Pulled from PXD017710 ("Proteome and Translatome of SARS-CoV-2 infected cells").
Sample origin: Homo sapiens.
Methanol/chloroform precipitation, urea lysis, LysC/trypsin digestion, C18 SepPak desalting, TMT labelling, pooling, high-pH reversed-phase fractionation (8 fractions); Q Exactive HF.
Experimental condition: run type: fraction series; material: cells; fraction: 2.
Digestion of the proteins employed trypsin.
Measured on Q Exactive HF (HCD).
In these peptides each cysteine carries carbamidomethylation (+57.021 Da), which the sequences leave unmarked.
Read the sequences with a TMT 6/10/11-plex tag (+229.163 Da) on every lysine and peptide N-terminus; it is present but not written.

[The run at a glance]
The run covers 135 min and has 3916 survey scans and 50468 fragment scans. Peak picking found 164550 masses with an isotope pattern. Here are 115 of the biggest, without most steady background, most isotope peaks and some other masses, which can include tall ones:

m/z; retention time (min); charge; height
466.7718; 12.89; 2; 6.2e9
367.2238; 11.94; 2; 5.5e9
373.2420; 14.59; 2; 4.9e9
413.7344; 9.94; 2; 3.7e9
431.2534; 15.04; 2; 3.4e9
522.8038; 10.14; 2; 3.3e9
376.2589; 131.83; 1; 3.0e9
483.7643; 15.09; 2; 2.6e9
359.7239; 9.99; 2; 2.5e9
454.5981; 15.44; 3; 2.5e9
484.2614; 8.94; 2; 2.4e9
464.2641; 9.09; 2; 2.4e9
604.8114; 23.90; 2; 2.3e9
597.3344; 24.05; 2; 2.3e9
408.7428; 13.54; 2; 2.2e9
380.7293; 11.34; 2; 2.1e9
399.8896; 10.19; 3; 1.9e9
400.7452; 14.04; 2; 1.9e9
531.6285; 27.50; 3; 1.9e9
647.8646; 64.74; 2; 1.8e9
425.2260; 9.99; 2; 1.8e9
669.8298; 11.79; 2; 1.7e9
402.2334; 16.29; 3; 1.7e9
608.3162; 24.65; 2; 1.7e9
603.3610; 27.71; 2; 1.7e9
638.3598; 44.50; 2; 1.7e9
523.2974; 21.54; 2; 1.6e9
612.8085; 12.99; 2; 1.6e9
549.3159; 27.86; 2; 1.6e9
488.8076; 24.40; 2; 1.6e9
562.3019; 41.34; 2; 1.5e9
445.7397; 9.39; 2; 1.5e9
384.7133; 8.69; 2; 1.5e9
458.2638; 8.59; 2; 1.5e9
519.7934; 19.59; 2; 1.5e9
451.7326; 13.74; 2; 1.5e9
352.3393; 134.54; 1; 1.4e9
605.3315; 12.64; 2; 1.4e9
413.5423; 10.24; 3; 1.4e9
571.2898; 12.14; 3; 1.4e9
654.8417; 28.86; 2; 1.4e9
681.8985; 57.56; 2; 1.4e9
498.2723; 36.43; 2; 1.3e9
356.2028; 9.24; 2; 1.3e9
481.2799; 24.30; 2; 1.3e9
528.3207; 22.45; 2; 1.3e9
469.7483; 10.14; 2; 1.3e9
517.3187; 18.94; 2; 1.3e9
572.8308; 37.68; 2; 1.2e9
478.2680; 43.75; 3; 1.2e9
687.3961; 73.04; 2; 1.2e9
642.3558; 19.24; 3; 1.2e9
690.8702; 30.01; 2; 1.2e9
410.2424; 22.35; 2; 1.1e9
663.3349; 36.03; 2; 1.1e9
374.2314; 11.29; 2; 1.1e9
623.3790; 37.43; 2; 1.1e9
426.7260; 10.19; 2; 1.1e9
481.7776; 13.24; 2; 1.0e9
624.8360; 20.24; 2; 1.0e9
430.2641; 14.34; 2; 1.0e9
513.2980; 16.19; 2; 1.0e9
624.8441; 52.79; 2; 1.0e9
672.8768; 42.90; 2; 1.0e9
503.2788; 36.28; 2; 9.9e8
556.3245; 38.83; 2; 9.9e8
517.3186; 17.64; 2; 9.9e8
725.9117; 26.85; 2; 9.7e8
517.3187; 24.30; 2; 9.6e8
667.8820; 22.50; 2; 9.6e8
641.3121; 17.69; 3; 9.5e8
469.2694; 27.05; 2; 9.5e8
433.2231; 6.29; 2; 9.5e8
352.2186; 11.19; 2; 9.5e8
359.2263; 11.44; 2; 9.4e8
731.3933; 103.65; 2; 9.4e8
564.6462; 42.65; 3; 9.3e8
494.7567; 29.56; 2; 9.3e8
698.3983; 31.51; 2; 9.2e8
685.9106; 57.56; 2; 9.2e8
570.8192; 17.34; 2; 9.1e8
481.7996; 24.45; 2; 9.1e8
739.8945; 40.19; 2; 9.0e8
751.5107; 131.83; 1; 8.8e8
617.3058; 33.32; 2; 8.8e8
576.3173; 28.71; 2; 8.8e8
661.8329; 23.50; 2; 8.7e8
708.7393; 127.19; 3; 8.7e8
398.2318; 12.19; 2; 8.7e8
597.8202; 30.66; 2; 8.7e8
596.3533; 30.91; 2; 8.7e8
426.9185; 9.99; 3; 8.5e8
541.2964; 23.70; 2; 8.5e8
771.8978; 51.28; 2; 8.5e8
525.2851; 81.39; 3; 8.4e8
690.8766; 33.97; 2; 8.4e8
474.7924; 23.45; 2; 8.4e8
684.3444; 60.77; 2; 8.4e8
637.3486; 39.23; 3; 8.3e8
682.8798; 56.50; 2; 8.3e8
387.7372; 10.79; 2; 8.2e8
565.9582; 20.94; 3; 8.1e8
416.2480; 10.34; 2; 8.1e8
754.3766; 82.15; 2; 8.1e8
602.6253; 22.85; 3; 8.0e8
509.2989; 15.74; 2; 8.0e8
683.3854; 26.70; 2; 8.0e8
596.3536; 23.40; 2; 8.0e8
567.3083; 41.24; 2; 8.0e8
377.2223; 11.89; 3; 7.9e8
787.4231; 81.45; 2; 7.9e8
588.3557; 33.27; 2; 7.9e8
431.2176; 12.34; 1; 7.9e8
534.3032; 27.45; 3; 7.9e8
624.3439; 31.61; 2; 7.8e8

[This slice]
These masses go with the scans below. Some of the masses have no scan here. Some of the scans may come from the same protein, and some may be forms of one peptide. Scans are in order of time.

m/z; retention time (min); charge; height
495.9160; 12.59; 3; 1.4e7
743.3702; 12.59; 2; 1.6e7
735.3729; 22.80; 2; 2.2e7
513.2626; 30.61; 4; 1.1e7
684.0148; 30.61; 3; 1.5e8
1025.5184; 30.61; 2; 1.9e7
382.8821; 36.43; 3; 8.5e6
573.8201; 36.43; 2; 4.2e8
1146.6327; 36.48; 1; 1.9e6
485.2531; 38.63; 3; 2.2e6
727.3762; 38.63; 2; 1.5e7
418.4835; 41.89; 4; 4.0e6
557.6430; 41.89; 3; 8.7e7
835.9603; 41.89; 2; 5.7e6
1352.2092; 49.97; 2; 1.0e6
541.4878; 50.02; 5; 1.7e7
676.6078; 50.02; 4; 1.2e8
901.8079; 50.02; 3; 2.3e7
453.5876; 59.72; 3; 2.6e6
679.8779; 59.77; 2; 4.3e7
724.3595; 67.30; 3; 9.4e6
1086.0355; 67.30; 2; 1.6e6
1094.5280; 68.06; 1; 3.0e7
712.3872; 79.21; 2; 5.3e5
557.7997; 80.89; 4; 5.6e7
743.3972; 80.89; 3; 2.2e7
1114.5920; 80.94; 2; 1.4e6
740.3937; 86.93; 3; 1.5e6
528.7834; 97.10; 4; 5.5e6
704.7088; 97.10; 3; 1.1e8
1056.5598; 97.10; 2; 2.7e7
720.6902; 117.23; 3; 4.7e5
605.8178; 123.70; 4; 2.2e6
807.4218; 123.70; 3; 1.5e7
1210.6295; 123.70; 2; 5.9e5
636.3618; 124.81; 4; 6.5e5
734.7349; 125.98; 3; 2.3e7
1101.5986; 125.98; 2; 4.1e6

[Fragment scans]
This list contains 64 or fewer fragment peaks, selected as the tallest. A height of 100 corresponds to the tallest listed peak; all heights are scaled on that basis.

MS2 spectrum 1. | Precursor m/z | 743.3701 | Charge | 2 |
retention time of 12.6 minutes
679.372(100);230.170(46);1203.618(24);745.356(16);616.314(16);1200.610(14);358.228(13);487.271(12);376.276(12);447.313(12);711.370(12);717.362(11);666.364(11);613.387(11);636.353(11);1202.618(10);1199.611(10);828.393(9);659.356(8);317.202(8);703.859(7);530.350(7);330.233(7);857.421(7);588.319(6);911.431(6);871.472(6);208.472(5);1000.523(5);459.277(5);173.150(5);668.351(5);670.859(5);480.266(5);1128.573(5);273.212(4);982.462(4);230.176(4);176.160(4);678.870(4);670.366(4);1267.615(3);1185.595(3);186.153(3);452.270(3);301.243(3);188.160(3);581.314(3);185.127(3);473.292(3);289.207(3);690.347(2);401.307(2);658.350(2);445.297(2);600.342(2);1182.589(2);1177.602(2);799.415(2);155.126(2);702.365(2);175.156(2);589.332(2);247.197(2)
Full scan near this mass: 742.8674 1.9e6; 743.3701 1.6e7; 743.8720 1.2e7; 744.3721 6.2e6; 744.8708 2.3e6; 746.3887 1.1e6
Rank 1: QEEEM(ox)M(ox)AK
Confidence: near certain, 99%
Annotated peaks: intact tag (230.170); b4 (745.356); b3 (616.314); b1 (358.228); b2 (487.271); y1 (376.276); y2 (447.313); p-CH4SO++ (711.370); a4 (717.362); b5-CH4SO (828.393); y3-CH4SO (530.350); a1 (330.233); a3 (588.319); a2 (459.277)

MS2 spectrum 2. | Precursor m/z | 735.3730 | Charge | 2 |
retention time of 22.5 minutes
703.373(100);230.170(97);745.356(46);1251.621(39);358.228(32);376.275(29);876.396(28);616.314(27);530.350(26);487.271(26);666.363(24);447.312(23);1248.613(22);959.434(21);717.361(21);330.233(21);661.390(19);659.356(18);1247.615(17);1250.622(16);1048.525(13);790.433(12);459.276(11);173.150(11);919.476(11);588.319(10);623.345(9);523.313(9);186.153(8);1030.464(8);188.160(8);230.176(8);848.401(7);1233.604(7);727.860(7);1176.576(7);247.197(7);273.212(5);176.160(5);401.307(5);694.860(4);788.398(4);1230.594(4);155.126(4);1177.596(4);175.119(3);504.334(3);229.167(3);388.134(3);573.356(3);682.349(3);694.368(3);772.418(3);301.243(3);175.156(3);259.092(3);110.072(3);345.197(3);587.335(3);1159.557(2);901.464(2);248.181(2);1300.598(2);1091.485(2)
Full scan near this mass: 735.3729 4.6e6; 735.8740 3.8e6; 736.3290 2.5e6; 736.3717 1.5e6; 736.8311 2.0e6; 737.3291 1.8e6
Against scan 1, the neutral mass is about 15.99 Da lighter. The peaks in common include scan 1's b1, b2, b3, b4, y1 and y2.
Rank 1: QEEEMM(ox)AK
Confidence: near certain, 98%
Annotated peaks: p-CH4SO++ (703.373); intact tag (230.170); b4 (745.356); b1 (358.228); y1 (376.275); b5 (876.396); b3 (616.314); y3-CH4SO (530.350); b2 (487.271); y2 (447.312); b6-CH4SO (959.434); a4 (717.361); a1 (330.233); y4-CH4SO (661.390); y5-CH4SO (790.433); a2 (459.276); y6-CH4SO (919.476); a3 (588.319); b7-CH4SO (1030.464); a5 (848.401); EEE internal (388.134)

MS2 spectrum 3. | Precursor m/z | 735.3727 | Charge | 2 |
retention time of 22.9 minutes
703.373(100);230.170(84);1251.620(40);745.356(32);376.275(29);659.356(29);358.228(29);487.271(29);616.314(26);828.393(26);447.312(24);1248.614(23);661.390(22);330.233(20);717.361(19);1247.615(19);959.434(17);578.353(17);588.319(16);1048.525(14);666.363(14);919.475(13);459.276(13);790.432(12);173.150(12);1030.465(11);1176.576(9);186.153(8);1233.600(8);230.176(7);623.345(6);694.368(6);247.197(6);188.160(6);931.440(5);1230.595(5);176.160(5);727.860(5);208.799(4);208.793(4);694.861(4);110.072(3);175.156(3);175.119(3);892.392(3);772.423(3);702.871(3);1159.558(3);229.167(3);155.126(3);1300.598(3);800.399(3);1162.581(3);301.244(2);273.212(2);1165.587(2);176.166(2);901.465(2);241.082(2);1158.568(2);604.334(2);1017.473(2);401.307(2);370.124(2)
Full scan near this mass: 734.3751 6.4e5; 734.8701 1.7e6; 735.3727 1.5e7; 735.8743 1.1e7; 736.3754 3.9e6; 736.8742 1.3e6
Same precursor as scan 2 and at about the same time. A modification may sit on another residue here, which would move the fragments between the two sites. Shared peaks include that scan's b1, b2, b3, b4, y1 and y2.
Rank 1: QEEEM(ox)MAK
Confidence: near certain, 99%
Annotated peaks: p-CH4SO++ (703.373); intact tag (230.170); b4 (745.356); y1 (376.275); b1 (358.228); b2 (487.271); b3 (616.314); b5-CH4SO (828.393); y2 (447.312); y4-CH4SO (661.390); a1 (330.233); a4 (717.361); b6-CH4SO (959.434); y3 (578.353); a3 (588.319); y6-CH4SO (919.475); a2 (459.276); y5-CH4SO (790.432); b7-CH4SO (1030.465); b5 (892.392)

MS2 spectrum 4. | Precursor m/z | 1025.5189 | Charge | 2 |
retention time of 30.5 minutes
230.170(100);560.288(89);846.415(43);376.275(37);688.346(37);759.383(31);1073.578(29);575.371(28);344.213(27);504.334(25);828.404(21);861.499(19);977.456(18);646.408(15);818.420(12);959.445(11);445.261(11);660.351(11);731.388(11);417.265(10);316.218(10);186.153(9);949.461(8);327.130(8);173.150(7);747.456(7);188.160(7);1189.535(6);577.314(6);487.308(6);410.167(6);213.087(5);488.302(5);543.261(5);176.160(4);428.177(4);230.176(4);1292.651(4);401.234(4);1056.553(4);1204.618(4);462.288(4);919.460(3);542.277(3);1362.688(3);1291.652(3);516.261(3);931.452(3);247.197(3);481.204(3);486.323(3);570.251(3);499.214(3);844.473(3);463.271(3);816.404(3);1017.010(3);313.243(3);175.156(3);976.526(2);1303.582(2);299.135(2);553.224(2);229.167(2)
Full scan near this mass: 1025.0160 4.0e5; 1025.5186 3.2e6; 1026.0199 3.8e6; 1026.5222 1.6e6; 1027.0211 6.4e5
Rank 1: NTDQASMPDNTAAQK
Confidence: near certain, 99%
Annotated peaks: intact tag (230.170); b3 (560.288); b6 (846.415); y1 (376.275); b4 (688.346); b5 (759.383); y8 (1073.578); y3 (575.371); b1 (344.213); y2 (504.334); b6-H2O (828.404); y6 (861.499); b7 (977.456); y4 (646.408); a6 (818.420); b7-H2O (959.445); b2 (445.261); a4 (660.351); a5 (731.388); a2 (417.265); a1 (316.218); a7 (949.461); PDN internal (327.130); y5 (747.456); b9 (1189.535); y2-NH3 (487.308); PD internal (213.087); b3-NH3 (543.261); PDNT internal (428.177); y10 isotope (1292.651); y8-NH3 (1056.553); y9 (1204.618); b3-H2O (542.277); y11 (1362.688); y10 (1291.652); y2-H2O (486.323); PDNTAA internal (570.251); PDNTA internal (499.214); y6-NH3 (844.473); p-NH3++ (1017.010); y7 (976.526); b10 (1303.582)

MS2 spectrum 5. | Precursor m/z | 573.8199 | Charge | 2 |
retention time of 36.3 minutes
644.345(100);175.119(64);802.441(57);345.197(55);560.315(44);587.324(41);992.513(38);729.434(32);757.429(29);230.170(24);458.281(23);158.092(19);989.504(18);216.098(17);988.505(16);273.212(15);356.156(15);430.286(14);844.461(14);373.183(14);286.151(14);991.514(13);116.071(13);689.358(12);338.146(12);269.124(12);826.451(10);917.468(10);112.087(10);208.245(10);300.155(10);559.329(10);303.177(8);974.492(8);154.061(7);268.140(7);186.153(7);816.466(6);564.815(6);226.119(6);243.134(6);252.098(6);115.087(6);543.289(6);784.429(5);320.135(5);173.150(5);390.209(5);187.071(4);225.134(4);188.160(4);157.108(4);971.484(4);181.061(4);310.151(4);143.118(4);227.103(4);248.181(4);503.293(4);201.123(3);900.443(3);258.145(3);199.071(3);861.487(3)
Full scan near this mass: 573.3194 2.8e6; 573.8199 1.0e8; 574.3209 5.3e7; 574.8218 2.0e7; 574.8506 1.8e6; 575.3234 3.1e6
Rank 1: DLEGLSQR
Confidence: near certain, 99%
Annotated peaks: b4 (644.345); y1 (175.119); y7 (802.441); b1 (345.197); y5 (560.315); b3 (587.324); a5 (729.434); b5 (757.429); intact tag (230.170); b2 (458.281); y1-NH3 (158.092); SQ internal (216.098); a2 (430.286); b6 (844.461); y3-NH3 (373.183); y2-NH3 (286.151); y6 (689.358); b6-H2O (826.451); immonium R-NH3 (112.087); LEG internal (300.155); a3 (559.329); y2 (303.177); a6 (816.466); p-H2O++ (564.815); LE internal (243.134); y5-NH3 (543.289); y7-H2O (784.429); y3 (390.209); EG internal (187.071); y1-H2O (157.108); y4 (503.293); LS internal (201.123); GLS internal (258.145)

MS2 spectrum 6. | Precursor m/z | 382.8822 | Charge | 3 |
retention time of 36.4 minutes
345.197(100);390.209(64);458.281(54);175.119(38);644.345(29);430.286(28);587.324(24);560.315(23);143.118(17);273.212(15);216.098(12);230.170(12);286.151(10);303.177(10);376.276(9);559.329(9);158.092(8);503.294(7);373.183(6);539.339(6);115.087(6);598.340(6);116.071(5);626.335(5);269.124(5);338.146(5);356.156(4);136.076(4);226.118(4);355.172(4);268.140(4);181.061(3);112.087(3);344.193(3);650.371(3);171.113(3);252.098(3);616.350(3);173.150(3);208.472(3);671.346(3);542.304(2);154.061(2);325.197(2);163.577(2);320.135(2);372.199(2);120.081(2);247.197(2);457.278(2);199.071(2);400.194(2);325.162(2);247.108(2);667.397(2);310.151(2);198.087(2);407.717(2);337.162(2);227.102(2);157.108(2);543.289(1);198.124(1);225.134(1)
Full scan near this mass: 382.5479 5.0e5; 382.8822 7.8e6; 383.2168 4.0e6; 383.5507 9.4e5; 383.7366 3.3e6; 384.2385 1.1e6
The same neutral mass as scan 5, at another charge and at about the same time. The peaks in common include that scan's b2, b3, b4, y1, y2, y3, y4 and y5.
Rank 1: DLEGLSQR
Confidence: near certain, 99%
Annotated peaks: b1 (345.197); y3 (390.209); b2 (458.281); y1 (175.119); b4 (644.345); a2 (430.286); b3 (587.324); y5 (560.315); GL-CO internal (143.118); SQ internal (216.098); intact tag (230.170); y2-NH3 (286.151); y2 (303.177); a3 (559.329); y1-NH3 (158.092); y4 (503.294); y3-NH3 (373.183); b4-H2O (626.335); immonium R-NH3 (112.087); GL internal (171.113); a4 (616.350); y6-H2O (671.346); y5-H2O (542.304); y3-H2O (372.199); SQ-H2O internal (198.087); y1-H2O (157.108); y5-NH3 (543.289)

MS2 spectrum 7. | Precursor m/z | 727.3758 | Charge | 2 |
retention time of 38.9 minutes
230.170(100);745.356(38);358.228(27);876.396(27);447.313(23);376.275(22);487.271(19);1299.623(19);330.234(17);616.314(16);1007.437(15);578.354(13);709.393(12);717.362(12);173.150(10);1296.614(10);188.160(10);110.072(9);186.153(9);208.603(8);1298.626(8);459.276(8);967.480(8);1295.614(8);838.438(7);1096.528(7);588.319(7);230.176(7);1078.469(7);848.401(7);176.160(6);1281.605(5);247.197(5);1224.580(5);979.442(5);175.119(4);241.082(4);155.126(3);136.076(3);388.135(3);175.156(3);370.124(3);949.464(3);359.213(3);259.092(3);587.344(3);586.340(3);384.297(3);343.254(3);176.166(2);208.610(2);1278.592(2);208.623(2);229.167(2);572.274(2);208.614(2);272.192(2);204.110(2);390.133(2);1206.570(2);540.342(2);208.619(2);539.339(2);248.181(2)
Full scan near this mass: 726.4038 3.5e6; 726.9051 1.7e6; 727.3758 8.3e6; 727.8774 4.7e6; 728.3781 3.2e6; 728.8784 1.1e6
Against scan 3, the neutral mass is about 15.99 Da lighter. Shared peaks include scan 3's b1, b2, b3, b4, y1, y2 and y3. Shifted by that mass: scan 3's b5 to 876.396.
Rank 1: QEEEMMAK
Confidence: near certain, 99%
Annotated peaks: intact tag (230.170); b4 (745.356); b1 (358.228); b5 (876.396); y2 (447.313); y1 (376.275); b2 (487.271); a1 (330.234); b3 (616.314); b6 (1007.437); y3 (578.354); y4 (709.393); a4 (717.362); a2 (459.276); y6 (967.480); y5 (838.438); y7 (1096.528); a3 (588.319); b7 (1078.469); a5 (848.401); a6 (979.442); EE-H2O internal (241.082); EEE internal (388.135); EEE-H2O internal (370.124); y6-H2O (949.464); EE internal (259.092); EEM internal (390.133)

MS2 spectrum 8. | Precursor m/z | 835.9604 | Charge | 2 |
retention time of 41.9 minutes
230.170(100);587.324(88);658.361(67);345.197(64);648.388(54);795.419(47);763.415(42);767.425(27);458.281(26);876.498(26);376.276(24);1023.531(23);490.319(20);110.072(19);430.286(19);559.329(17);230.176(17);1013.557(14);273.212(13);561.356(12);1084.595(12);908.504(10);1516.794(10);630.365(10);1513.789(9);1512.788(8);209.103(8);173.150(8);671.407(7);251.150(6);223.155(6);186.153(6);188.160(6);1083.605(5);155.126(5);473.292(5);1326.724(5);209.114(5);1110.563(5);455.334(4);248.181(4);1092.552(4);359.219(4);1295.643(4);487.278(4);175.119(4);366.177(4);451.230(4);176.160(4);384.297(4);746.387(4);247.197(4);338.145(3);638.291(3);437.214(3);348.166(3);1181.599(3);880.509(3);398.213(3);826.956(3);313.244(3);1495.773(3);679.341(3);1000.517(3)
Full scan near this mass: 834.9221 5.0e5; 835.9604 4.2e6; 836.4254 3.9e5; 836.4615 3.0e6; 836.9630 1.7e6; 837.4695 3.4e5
Rank 1: DLEAHIDSANK
Confidence: near certain, 99%
Annotated peaks: intact tag (230.170); b3 (587.324); b4 (658.361); b1 (345.197); y4 (648.388); b5 (795.419); y5 (763.415); a5 (767.425); b2 (458.281); y6 (876.498); y1 (376.276); b7 (1023.531); y2 (490.319); immonium H (110.072); a2 (430.286); a3 (559.329); y7 (1013.557); y3 (561.356); y8 (1084.595); b6 (908.504); a4 (630.365); AH internal (209.103); HI internal (251.150); HI-CO internal (223.155); y2-NH3 (473.292); y10 (1326.724); b8 (1110.563); b8-H2O (1092.552); b10 (1295.643); HID internal (366.177); LEAH internal (451.230); y5-NH3 (746.387); EAH internal (338.145); AHID internal (437.214); b9 (1181.599); a6 (880.509); b5++ (398.213); p-H2O++ (826.956)

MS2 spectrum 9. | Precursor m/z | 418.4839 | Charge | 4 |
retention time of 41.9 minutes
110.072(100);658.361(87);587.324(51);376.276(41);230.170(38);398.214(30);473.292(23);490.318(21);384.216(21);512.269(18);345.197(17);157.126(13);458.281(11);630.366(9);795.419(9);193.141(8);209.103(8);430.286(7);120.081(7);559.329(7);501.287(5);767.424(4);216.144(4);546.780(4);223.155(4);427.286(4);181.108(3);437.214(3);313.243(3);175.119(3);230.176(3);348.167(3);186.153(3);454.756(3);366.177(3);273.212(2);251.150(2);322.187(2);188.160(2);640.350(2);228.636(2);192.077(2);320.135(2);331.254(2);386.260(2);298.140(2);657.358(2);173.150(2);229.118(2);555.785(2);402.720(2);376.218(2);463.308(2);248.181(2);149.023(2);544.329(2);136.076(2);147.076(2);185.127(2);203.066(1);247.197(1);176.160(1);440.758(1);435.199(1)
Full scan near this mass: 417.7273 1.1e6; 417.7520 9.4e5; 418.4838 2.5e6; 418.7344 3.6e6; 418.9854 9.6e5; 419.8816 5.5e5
The same neutral mass as scan 8, in a different charge state and at about the same time. The peaks in common include that scan's b1, b2, b3, b4, b5, b5++, y1 and y2.
Rank 1: DLEAHIDSANK
Confidence: near certain, 99%
Annotated peaks: immonium H (110.072); b4 (658.361); b3 (587.324); y1 (376.276); intact tag (230.170); b5++ (398.214); y2-NH3 (473.292); y2 (490.318); b7++ (512.269); b1 (345.197); b2 (458.281); a4 (630.366); b5 (795.419); AH internal (209.103); a2 (430.286); a3 (559.329); a5 (767.424); b8-H2O++ (546.780); HI-CO internal (223.155); AH-CO internal (181.108); AHID internal (437.214); b6++ (454.756); HID internal (366.177); HI internal (251.150); AHI internal (322.187); b4-H2O (640.350); ID internal (229.118); b8++ (555.785); y3-NH3 (544.329); DS internal (203.066)

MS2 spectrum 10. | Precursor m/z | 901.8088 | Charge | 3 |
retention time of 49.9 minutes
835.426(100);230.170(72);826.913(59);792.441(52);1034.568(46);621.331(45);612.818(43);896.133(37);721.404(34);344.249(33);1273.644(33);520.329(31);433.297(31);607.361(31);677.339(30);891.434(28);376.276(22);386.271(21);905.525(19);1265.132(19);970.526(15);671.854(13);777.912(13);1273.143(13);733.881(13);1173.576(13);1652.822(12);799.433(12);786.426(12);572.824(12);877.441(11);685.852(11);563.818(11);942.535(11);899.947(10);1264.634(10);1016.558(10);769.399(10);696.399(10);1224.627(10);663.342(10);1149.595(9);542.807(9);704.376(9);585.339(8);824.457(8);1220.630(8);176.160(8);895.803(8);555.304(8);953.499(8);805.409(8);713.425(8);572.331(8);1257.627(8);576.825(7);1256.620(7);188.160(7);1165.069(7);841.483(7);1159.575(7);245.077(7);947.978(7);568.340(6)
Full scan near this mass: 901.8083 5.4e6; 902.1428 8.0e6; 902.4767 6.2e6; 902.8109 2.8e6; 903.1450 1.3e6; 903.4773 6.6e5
Rank 1: RQAQQERDELADEIANSSGK
Confidence: near certain, 99%
Annotated peaks: b12++ (835.426); intact tag (230.170); b12-NH3++ (826.913); y6 (792.441); y8 (1034.568); b8++ (621.331); b8-NH3++ (612.818); p-NH3+++ (896.133); y5 (721.404); y3 (520.329); y2 (433.297); y4 (607.361); b9-NH3++ (677.339); b13-NH3++ (891.434); y1 (376.276); b1 (386.271); y7 (905.525); b6 (970.526); b11++ (777.912); b10-NH3++ (733.881); b12-NH3 (1652.822); b9++ (685.852); b7++ (563.818); a6 (942.535); b13++ (899.947); y8-H2O (1016.558); b11-NH3++ (769.399); b4-NH3 (696.399); b8-NH3 (1224.627); y9 (1149.595); y5-NH3 (704.376); b5-NH3 (824.457); y10 (1220.630); p-H2O+++ (895.803); b7-NH3++ (555.304); b6-NH3 (953.499); b4 (713.425); b5 (841.483); y19++ (1159.575); DE internal (245.077); b14-NH3++ (947.978); b3-NH3 (568.340)

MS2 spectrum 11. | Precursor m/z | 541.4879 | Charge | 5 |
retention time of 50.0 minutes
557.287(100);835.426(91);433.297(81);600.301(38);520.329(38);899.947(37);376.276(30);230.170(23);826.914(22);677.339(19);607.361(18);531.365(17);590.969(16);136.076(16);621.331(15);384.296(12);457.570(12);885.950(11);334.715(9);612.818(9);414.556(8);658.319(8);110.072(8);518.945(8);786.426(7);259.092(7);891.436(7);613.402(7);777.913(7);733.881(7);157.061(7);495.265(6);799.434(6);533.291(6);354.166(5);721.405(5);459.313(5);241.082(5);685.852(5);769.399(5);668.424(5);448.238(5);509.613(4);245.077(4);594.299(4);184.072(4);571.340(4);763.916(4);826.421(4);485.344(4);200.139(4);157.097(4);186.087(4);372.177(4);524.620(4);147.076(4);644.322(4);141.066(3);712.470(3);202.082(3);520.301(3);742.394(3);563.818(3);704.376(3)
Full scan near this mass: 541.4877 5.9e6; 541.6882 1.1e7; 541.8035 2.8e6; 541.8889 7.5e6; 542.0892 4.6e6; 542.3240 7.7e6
The same neutral mass as scan 10, in a different charge state and at about the same time. Shared peaks include scan 10's b11++, b12++, b13++, y1, y2, y3, y4 and y5.
Rank 1: RQAQQERDELADEIANSSGK
Confidence: near certain, 99%
Annotated peaks: b12+++ (557.287); b12++ (835.426); y2 (433.297); b13+++ (600.301); y3 (520.329); b13++ (899.947); y1 (376.276); intact tag (230.170); b12-NH3++ (826.914); b9-NH3++ (677.339); y4 (607.361); b8++ (621.331); b9+++ (457.570); b8-NH3++ (612.818); b8+++ (414.556); b11+++ (518.945); b13-NH3++ (891.436); b11++ (777.913); b10-NH3++ (733.881); b10+++ (495.265); y5 (721.405); b9++ (685.852); b11-NH3++ (769.399); DE internal (245.077); NS-H2O internal (184.072); b12-H2O++ (826.421); AN internal (186.087); NS internal (202.082); b10++ (742.394); b7++ (563.818); y5-NH3 (704.376)

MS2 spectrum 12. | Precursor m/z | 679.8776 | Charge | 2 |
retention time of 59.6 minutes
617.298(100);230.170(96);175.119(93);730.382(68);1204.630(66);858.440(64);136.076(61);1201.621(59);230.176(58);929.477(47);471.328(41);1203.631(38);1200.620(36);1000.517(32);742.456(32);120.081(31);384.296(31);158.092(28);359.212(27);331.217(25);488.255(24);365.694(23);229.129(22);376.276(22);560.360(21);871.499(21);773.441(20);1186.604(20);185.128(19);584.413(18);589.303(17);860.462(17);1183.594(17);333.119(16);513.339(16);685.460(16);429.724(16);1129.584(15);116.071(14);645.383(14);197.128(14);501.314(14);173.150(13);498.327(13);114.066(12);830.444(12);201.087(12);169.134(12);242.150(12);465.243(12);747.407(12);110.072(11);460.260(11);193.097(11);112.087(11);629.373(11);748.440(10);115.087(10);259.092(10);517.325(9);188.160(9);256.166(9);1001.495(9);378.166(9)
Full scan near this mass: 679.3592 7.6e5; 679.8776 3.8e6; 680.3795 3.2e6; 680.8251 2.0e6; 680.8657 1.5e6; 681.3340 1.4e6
Rank 1: EEELQAALAR
Confidence: near certain, 99%
Annotated peaks: b3 (617.298); intact tag (230.170); y1 (175.119); b4 (730.382); b5 (858.440); b6 (929.477); b7 (1000.517); y7 (742.456); y1-NH3 (158.092); b1 (359.212); a1 (331.217); b2 (488.255); y2-NH3 (229.129); y8 (871.499); a3 (589.303); y5 (501.314); a5 (830.444); a2 (460.260); immonium R-NH3 (112.087); y6 (629.373); AAL internal (256.166)

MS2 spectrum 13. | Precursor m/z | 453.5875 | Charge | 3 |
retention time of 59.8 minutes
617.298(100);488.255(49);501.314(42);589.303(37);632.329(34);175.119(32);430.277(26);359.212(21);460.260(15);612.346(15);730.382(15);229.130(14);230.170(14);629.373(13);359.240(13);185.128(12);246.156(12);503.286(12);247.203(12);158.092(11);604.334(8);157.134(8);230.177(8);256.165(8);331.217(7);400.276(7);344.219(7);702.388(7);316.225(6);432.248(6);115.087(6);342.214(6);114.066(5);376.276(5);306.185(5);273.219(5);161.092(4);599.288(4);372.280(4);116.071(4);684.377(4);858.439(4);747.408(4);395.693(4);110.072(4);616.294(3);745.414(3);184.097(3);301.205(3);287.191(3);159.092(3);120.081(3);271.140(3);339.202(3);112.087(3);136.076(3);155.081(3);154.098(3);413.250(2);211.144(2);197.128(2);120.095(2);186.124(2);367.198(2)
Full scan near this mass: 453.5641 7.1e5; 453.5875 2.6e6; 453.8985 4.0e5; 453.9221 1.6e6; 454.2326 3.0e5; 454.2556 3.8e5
Same neutral mass as scan 12, at another charge and at about the same time. Shared peaks include scan 12's b1, b2, b3, b4, b5, y1, y5 and y6.
Rank 1: EEELQAALAR
Confidence: near certain, 99%
Annotated peaks: b3 (617.298); b2 (488.255); y5 (501.314); a3 (589.303); y1 (175.119); y4 (430.277); b1 (359.212); a2 (460.260); y6-NH3 (612.346); b4 (730.382); y2-NH3 (229.130); intact tag (230.170); y6 (629.373); y3 (359.240); AL internal (185.128); y2 (246.156); y1-NH3 (158.092); AL-CO internal (157.134); AAL internal (256.165); a1 (331.217); a4 (702.388); y3-NH3 (342.214); b3-H2O (599.288); b5 (858.439); QAA internal (271.140); immonium R-NH3 (112.087); y4-NH3 (413.250)

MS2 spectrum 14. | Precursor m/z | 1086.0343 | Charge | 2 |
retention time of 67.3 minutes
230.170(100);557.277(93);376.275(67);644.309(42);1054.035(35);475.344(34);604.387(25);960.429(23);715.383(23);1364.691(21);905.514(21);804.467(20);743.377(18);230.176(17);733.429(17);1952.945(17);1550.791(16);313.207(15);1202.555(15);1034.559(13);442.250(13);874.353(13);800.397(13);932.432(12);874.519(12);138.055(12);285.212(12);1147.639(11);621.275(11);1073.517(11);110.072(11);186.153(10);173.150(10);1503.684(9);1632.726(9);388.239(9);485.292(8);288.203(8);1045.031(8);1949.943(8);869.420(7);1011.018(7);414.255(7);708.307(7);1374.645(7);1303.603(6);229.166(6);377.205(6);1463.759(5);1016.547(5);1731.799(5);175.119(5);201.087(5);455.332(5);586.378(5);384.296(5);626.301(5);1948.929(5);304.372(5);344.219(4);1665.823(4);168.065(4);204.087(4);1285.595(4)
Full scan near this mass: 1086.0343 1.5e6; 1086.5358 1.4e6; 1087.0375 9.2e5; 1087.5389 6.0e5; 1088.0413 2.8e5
Rank 1: M(ox)EDSVGCLETAEEVK
Confidence: near certain, 99%
Annotated peaks: intact tag (230.170); b3-CH4SO (557.277); y1 (376.275); b4-CH4SO (644.309); p-CH4SO++ (1054.035); y2 (475.344); y3 (604.387); b7-CH4SO (960.429); y10 (1364.691); y6 (905.514); y5 (804.467); b5-CH4SO (743.377); y4 (733.429); y12 (1550.791); b9-CH4SO (1202.555); y7 (1034.559); b2-CH4SO (442.250); b6-CH4SO (800.397); y8 (1147.639); b3 (621.275); b8-CH4SO (1073.517); b12-CH4SO (1503.684); b13-CH4SO (1632.726); b4 (708.307); b11-CH4SO (1374.645); b10-CH4SO (1303.603); b1 (377.205); y11 (1463.759); y7-H2O (1016.547); b14-CH4SO (1731.799); y3-H2O (586.378); y13 (1665.823)

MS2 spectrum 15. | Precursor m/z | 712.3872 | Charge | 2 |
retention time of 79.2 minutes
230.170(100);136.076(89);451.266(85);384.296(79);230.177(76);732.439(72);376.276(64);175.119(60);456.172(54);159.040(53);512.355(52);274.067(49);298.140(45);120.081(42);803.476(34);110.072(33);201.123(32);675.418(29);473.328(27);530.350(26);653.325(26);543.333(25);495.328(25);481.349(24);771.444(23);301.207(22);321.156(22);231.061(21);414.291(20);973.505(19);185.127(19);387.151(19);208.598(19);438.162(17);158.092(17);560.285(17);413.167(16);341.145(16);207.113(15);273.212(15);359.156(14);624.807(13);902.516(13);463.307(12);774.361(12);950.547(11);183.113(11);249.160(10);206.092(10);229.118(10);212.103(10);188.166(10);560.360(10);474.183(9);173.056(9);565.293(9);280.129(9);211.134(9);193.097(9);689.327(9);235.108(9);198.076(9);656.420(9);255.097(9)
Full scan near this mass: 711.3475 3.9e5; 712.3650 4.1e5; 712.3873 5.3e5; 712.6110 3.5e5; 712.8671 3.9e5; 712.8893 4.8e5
Rank 1: ALELDSN(deam)LYR
Confidence: near certain, 99%
Annotated peaks: intact tag (230.170); immonium Y (136.076); y3 (451.266); y1 (175.119); y5 (653.325); b3 (543.333); b5 (771.444); b1 (301.207); y2-NH3 (321.156); b2 (414.291); b7 (973.505); y1-NH3 (158.092); a1 (273.212); b4 (656.420)

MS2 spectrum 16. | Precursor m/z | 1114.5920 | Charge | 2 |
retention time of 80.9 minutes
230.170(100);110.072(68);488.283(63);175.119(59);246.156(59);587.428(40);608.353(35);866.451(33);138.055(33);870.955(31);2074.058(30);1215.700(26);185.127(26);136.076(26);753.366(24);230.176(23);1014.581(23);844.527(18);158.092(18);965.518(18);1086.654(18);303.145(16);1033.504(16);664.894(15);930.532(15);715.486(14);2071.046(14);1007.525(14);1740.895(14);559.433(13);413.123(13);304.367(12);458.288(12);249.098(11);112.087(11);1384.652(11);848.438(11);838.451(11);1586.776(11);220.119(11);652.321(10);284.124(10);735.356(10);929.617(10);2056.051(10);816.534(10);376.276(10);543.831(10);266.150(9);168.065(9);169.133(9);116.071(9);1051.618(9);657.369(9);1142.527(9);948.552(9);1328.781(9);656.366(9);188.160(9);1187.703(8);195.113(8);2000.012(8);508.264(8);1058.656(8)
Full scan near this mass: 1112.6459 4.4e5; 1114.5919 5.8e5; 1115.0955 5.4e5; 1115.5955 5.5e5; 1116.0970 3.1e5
Rank 1: KQELEEICHDLEAR
Confidence: near certain, 99%
Annotated peaks: intact tag (230.170); immonium H (110.072); y4 (488.283); y1 (175.119); y2 (246.156); b1 (587.428); b10++ (870.955); b6 (1215.700); b3 (844.527); y1-NH3 (158.092); b5 (1086.654); b7++ (664.894); b2 (715.486); b10 (1740.895); a1 (559.433); CHD internal (413.123); immonium R-NH3 (112.087); y11 (1384.652); a3 (816.534); y9 (1142.527); b7 (1328.781); a6 (1187.703); a5 (1058.656)

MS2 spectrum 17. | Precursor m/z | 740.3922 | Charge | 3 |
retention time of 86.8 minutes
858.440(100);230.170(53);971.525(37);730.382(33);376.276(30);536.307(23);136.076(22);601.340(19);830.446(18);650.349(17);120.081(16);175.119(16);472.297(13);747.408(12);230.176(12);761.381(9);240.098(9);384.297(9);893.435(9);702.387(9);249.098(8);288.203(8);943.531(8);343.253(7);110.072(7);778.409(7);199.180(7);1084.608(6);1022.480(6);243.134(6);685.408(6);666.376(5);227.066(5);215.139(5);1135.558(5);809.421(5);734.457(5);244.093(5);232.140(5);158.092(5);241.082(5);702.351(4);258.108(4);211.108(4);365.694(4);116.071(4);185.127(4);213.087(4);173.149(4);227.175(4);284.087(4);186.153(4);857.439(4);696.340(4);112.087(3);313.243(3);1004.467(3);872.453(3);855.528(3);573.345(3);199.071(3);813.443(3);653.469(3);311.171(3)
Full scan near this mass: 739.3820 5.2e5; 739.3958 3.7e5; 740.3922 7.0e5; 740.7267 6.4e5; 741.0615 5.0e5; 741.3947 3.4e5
Rank 1: LEEEQIILEDQNCK
Confidence: near certain, 99%
Annotated peaks: b5 (858.440); intact tag (230.170); b6 (971.525); b4 (730.382); y1 (376.276); y2 (536.307); b3 (601.340); a5 (830.446); y3 (650.349); b2 (472.297); y4-NH3 (761.381); EQ-H2O internal (240.098); y5 (893.435); a4 (702.387); a6 (943.531); b1 (343.253); y4 (778.409); II-CO internal (199.180); b7 (1084.608); y6 (1022.480); LE internal (243.134); LE-CO internal (215.139); y7 (1135.558); DQ internal (244.093); EQ internal (258.108); II internal (227.175); y6-H2O (1004.467); a3 (573.345)

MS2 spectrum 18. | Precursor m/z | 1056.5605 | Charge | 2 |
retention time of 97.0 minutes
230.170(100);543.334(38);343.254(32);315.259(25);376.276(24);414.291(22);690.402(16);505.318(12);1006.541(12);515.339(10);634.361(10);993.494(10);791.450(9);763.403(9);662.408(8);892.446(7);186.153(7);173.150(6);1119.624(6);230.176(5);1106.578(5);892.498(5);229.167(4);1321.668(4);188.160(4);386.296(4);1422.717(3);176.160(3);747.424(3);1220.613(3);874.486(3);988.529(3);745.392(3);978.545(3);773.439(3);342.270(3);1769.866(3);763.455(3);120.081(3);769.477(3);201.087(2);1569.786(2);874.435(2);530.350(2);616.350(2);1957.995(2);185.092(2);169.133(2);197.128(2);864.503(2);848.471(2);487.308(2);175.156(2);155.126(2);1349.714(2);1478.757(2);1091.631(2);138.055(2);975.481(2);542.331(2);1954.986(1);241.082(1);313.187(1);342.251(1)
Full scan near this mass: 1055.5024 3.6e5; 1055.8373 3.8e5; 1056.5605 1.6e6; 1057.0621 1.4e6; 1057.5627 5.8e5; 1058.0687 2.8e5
Rank 1: IAEFTTNLTEEEEK
Confidence: near certain, 99%
Annotated peaks: intact tag (230.170); b3 (543.334); b1 (343.254); a1 (315.259); y1 (376.276); b2 (414.291); b4 (690.402); y2 (505.318); b7 (1006.541); a3 (515.339); y3 (634.361); y6 (993.494); b5 (791.450); y4 (763.403); a4 (662.408); y5 (892.446); b8 (1119.624); y7 (1106.578); b6 (892.498); y9 (1321.668); a2 (386.296); y10 (1422.717); y8 (1220.613); b6-H2O (874.486); b7-H2O (988.529); y4-H2O (745.392); a7 (978.545); b5-H2O (773.439); y13 (1769.866); a5 (763.455); immonium F (120.081); AE internal (201.087); y11 (1569.786); y5-H2O (874.435); y3-H2O (616.350); a6 (864.503); y2-H2O (487.308); b10 (1349.714); b11 (1478.757); a8 (1091.631); y6-H2O (975.481)

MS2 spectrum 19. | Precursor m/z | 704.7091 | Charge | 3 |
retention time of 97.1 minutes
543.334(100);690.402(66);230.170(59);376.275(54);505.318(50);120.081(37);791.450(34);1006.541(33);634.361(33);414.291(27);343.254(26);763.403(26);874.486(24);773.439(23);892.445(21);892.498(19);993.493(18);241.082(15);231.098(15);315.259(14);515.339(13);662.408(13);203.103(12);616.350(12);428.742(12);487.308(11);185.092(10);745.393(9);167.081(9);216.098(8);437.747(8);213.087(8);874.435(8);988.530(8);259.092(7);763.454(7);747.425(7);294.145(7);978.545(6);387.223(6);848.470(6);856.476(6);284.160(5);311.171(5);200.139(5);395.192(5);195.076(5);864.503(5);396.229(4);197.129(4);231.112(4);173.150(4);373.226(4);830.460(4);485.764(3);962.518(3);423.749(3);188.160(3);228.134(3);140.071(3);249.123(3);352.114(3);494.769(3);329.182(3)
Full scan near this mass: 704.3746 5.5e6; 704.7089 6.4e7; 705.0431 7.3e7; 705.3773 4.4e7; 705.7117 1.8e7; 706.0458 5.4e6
The same neutral mass as scan 18, in a different charge state and at about the same time. Shared peaks include that scan's b6, b7, y1, y2, y3, y4, y5 and y6.
Rank 1: IAEFTTNLTEEEEK
Confidence: near certain, 99%
Annotated peaks: b3 (543.334); b4 (690.402); intact tag (230.170); y1 (376.275); y2 (505.318); immonium F (120.081); b5 (791.450); b7 (1006.541); y3 (634.361); b2 (414.291); b1 (343.254); y4 (763.403); b6-H2O (874.486); b5-H2O (773.439); y5 (892.445); b6 (892.498); y6 (993.493); EE-H2O internal (241.082); TE internal (231.098); a1 (315.259); a3 (515.339); a4 (662.408); TT internal (203.103); y3-H2O (616.350); y2-H2O (487.308); TT-H2O internal (185.092); y4-H2O (745.393); TN internal (216.098); TE-H2O internal (213.087); y5-H2O (874.435); b7-H2O (988.530); EE internal (259.092); a5 (763.454); a7 (978.545); TNL-H2O internal (311.171); NL-CO internal (200.139); a6 (864.503); FT-H2O internal (231.112); NL internal (228.134); FT internal (249.123); TNL internal (329.182)

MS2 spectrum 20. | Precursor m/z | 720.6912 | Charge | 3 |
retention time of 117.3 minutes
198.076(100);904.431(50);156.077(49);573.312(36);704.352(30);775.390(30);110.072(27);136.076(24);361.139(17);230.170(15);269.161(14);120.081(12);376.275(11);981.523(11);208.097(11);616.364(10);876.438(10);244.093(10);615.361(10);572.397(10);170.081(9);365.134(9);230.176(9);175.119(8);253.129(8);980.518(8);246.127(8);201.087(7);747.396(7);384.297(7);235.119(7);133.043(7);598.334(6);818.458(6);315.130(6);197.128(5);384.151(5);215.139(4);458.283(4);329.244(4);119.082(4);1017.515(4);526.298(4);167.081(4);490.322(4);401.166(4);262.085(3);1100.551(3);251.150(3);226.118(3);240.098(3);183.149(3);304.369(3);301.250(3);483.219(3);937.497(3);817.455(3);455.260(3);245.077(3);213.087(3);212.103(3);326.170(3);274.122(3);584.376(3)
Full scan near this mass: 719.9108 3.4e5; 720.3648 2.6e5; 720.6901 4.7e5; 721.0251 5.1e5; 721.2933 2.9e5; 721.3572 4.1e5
Rank 1: VEDMAELTCLNEASVLH
Confidence: near certain, 99%
Annotated peaks: b6 (904.431); y1 (156.077); b3 (573.312); b4 (704.352); b5 (775.390); immonium H (110.072); intact tag (230.170); y2 (269.161); a6 (876.438); a5 (747.396); immonium C(cam) (133.043); NEA internal (315.130); b2 (458.283); b1 (329.244); b7 (1017.515); y5 (526.298); b8-H2O (1100.551); y2-H2O (251.150); y4 (455.260)

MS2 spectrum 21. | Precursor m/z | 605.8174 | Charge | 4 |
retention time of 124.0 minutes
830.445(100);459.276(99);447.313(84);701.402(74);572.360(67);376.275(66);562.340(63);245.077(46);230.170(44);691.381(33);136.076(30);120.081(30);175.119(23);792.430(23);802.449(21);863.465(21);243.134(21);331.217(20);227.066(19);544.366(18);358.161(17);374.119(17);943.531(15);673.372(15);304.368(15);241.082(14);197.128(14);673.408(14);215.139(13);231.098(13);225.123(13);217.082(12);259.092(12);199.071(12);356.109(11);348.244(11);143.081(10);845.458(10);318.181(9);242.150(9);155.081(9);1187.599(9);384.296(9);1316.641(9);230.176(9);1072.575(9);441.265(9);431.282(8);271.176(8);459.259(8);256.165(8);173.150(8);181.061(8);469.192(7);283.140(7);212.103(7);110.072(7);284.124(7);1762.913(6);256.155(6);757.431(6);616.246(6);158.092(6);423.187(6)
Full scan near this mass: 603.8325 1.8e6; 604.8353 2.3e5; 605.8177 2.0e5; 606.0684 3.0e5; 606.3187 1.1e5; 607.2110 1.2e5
Rank 1: TQLEELEDELQATEDAK
Confidence: near certain, 99%
Annotated peaks: b5 (830.445); b2 (459.276); y2 (447.313); b4 (701.402); b3 (572.360); y1 (376.275); y3 (562.340); ED internal (245.077); intact tag (230.170); y4 (691.381); y5 (792.430); a5 (802.449); y6 (863.465); LE internal (243.134); b1 (331.217); ED-H2O internal (227.066); a3 (544.366); LED internal (358.161); EDE internal (374.119); b6 (943.531); y4-H2O (673.372); EE-H2O internal (241.082); a4 (673.408); LE-CO internal (215.139); TE internal (231.098); LE-H2O internal (225.123); ED-CO internal (217.082); EE internal (259.092); EDE-H2O internal (356.109); y6-H2O (845.458); QL internal (242.150); b8 (1187.599); b9 (1316.641); b7 (1072.575); b2-H2O (441.265); a2 (431.282)

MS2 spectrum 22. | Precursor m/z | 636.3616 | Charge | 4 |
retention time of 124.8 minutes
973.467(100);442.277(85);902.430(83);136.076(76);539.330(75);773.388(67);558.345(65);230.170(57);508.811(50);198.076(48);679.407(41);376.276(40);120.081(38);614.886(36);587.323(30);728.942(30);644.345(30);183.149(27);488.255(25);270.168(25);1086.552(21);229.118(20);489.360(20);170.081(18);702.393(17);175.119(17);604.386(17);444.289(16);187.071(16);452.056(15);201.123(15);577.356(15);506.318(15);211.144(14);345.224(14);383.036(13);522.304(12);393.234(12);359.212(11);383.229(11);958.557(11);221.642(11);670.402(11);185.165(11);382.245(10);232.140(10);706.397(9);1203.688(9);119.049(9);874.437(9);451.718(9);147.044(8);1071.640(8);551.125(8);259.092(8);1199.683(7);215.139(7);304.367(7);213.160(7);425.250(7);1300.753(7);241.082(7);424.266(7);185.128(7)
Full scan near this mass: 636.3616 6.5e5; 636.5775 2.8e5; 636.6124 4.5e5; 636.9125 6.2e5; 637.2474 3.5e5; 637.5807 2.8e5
Rank 1: EEVGEEAIVELVEN(-nh3)GKK
Confidence: likely, 75%
Annotated peaks: b7 (973.467); b6 (902.430); b5 (773.388); y6++ (558.345); intact tag (230.170); y5++ (508.811); y8++ (679.407); y1 (376.276); y7++ (614.886); b3 (587.323); y9++ (728.942); b4 (644.345); b2 (488.255); b8 (1086.552); EV internal (229.118); y4++ (444.289); GE internal (187.071); EV-CO internal (201.123); b1 (359.212); y8-H2O++ (670.402); IV-CO internal (185.165); a6 (874.437); EE internal (259.092); IV internal (213.160); EE-H2O internal (241.082); AI internal (185.128)

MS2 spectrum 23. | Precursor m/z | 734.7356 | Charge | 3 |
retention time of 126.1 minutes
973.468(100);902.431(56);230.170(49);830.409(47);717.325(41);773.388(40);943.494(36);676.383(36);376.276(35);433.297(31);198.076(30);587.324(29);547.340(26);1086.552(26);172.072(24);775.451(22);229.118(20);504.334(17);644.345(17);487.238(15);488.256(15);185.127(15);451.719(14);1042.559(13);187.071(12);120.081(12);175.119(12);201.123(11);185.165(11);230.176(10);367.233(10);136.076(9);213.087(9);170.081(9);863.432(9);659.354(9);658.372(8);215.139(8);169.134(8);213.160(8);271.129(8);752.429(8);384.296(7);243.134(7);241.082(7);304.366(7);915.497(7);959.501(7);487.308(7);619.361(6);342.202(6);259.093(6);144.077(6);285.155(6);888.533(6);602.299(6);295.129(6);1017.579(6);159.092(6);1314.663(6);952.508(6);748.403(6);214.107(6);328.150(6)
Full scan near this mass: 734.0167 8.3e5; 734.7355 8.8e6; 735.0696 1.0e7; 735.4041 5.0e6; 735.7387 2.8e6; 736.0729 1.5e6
Rank 1: EEVGEEAIVELVENGK
Confidence: near certain, 99%
Annotated peaks: b7 (973.468); b6 (902.431); intact tag (230.170); b5 (773.388); y4 (676.383); y1 (376.276); y2 (433.297); b3 (587.324); y3 (547.340); b8 (1086.552); NG internal (172.072); y5 (775.451); EV internal (229.118); b4 (644.345); b2 (488.256); AI internal (185.127); GE internal (187.071); EV-CO internal (201.123); IV-CO internal (185.165); y4-NH3 (659.354); y4-H2O (658.372); EL-CO internal (215.139); IV internal (213.160); EL internal (243.134); EE-H2O internal (241.082); IVE internal (342.202); EE internal (259.093); NG-CO internal (144.077); y6 (888.533); y7 (1017.579); b10 (1314.663)
Probable second peptide in the scan: EQDDLLVLLADQDQK [z=3] - y2 (504.334); b3 (602.299); y3 (619.361); b4 (717.325); b5 (830.409); b6 (943.494); b7 (1042.559)

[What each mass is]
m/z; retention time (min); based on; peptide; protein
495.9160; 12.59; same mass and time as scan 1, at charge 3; QEEEM(ox)M(ox)AK; MYH9
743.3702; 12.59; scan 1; QEEEM(ox)M(ox)AK; MYH9
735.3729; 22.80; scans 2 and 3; QEEEM(ox)MAK; MYH9
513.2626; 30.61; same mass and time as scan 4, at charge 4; NTDQASMPDNTAAQK; MYH9 (or a close relative)
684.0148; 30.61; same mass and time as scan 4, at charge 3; NTDQASMPDNTAAQK; MYH9 (or a close relative)
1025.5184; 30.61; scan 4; NTDQASMPDNTAAQK; MYH9 (or a close relative)
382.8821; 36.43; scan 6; DLEGLSQR; MYH9
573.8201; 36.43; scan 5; DLEGLSQR; MYH9
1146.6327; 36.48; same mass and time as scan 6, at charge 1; DLEGLSQR; MYH9
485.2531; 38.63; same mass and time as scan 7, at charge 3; QEEEMMAK; MYH9
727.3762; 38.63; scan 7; QEEEMMAK; MYH9
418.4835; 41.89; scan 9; DLEAHIDSANK; MYH9
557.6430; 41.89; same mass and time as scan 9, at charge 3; DLEAHIDSANK; MYH9
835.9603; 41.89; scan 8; DLEAHIDSANK; MYH9
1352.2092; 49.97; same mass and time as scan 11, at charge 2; RQAQQERDELADEIANSSGK; MYH9
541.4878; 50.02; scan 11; RQAQQERDELADEIANSSGK; MYH9
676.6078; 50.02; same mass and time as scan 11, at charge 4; RQAQQERDELADEIANSSGK; MYH9
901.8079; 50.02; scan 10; RQAQQERDELADEIANSSGK; MYH9
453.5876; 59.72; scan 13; EEELQAALAR; MYH9 (or a close relative)
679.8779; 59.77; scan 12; EEELQAALAR; MYH9 (or a close relative)
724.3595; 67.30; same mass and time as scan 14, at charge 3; M(ox)EDSVGCLETAEEVK; MYH9
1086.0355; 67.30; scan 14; M(ox)EDSVGCLETAEEVK; MYH9
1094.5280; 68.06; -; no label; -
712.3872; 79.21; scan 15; ALELDSN(deam)LYR; MYH9
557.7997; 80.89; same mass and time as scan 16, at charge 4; KQELEEICHDLEAR; MYH9
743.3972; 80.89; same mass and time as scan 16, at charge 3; KQELEEICHDLEAR; MYH9
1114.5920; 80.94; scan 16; KQELEEICHDLEAR; MYH9
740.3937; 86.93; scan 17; LEEEQIILEDQNCK; MYH9
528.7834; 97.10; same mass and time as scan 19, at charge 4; IAEFTTNLTEEEEK; MYH9
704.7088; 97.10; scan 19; IAEFTTNLTEEEEK; MYH9
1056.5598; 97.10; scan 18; IAEFTTNLTEEEEK; MYH9
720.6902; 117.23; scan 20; VEDMAELTCLNEASVLH; MYH9 (or a close relative)
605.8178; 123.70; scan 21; TQLEELEDELQATEDAK; MYH9 (or a close relative)
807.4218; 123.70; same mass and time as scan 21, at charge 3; TQLEELEDELQATEDAK; MYH9 (or a close relative)
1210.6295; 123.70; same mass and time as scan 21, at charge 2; TQLEELEDELQATEDAK; MYH9 (or a close relative)
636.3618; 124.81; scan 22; EEVGEEAIVELVEN(-nh3)GKK (uncertain); MYH9, if the peptide is right
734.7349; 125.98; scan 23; EEVGEEAIVELVENGK; MYH9
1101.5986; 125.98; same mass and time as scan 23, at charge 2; EEVGEEAIVELVENGK; MYH9

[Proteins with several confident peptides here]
- Scans 1, 2, 3, 4, 5, 6, 7, 8, 9, 10, 11, 12, 13, 14, 15, 16, 17, 18, 19, 20, 21 and 23: 14 peptides of Myosin-9 (MYH9, P35579). These scans cover residues 48-63, 83-99, 359-373, 746-755, 843-850, 910-923, 976-989, 1001-1014, 1082-1091, 1373-1387, 1393-1400, 1539-1555, 1621-1631 and 1697-1716 of its 1960 residues. 4 of the peptides could also come from a close relative. Scan 22 may belong here too.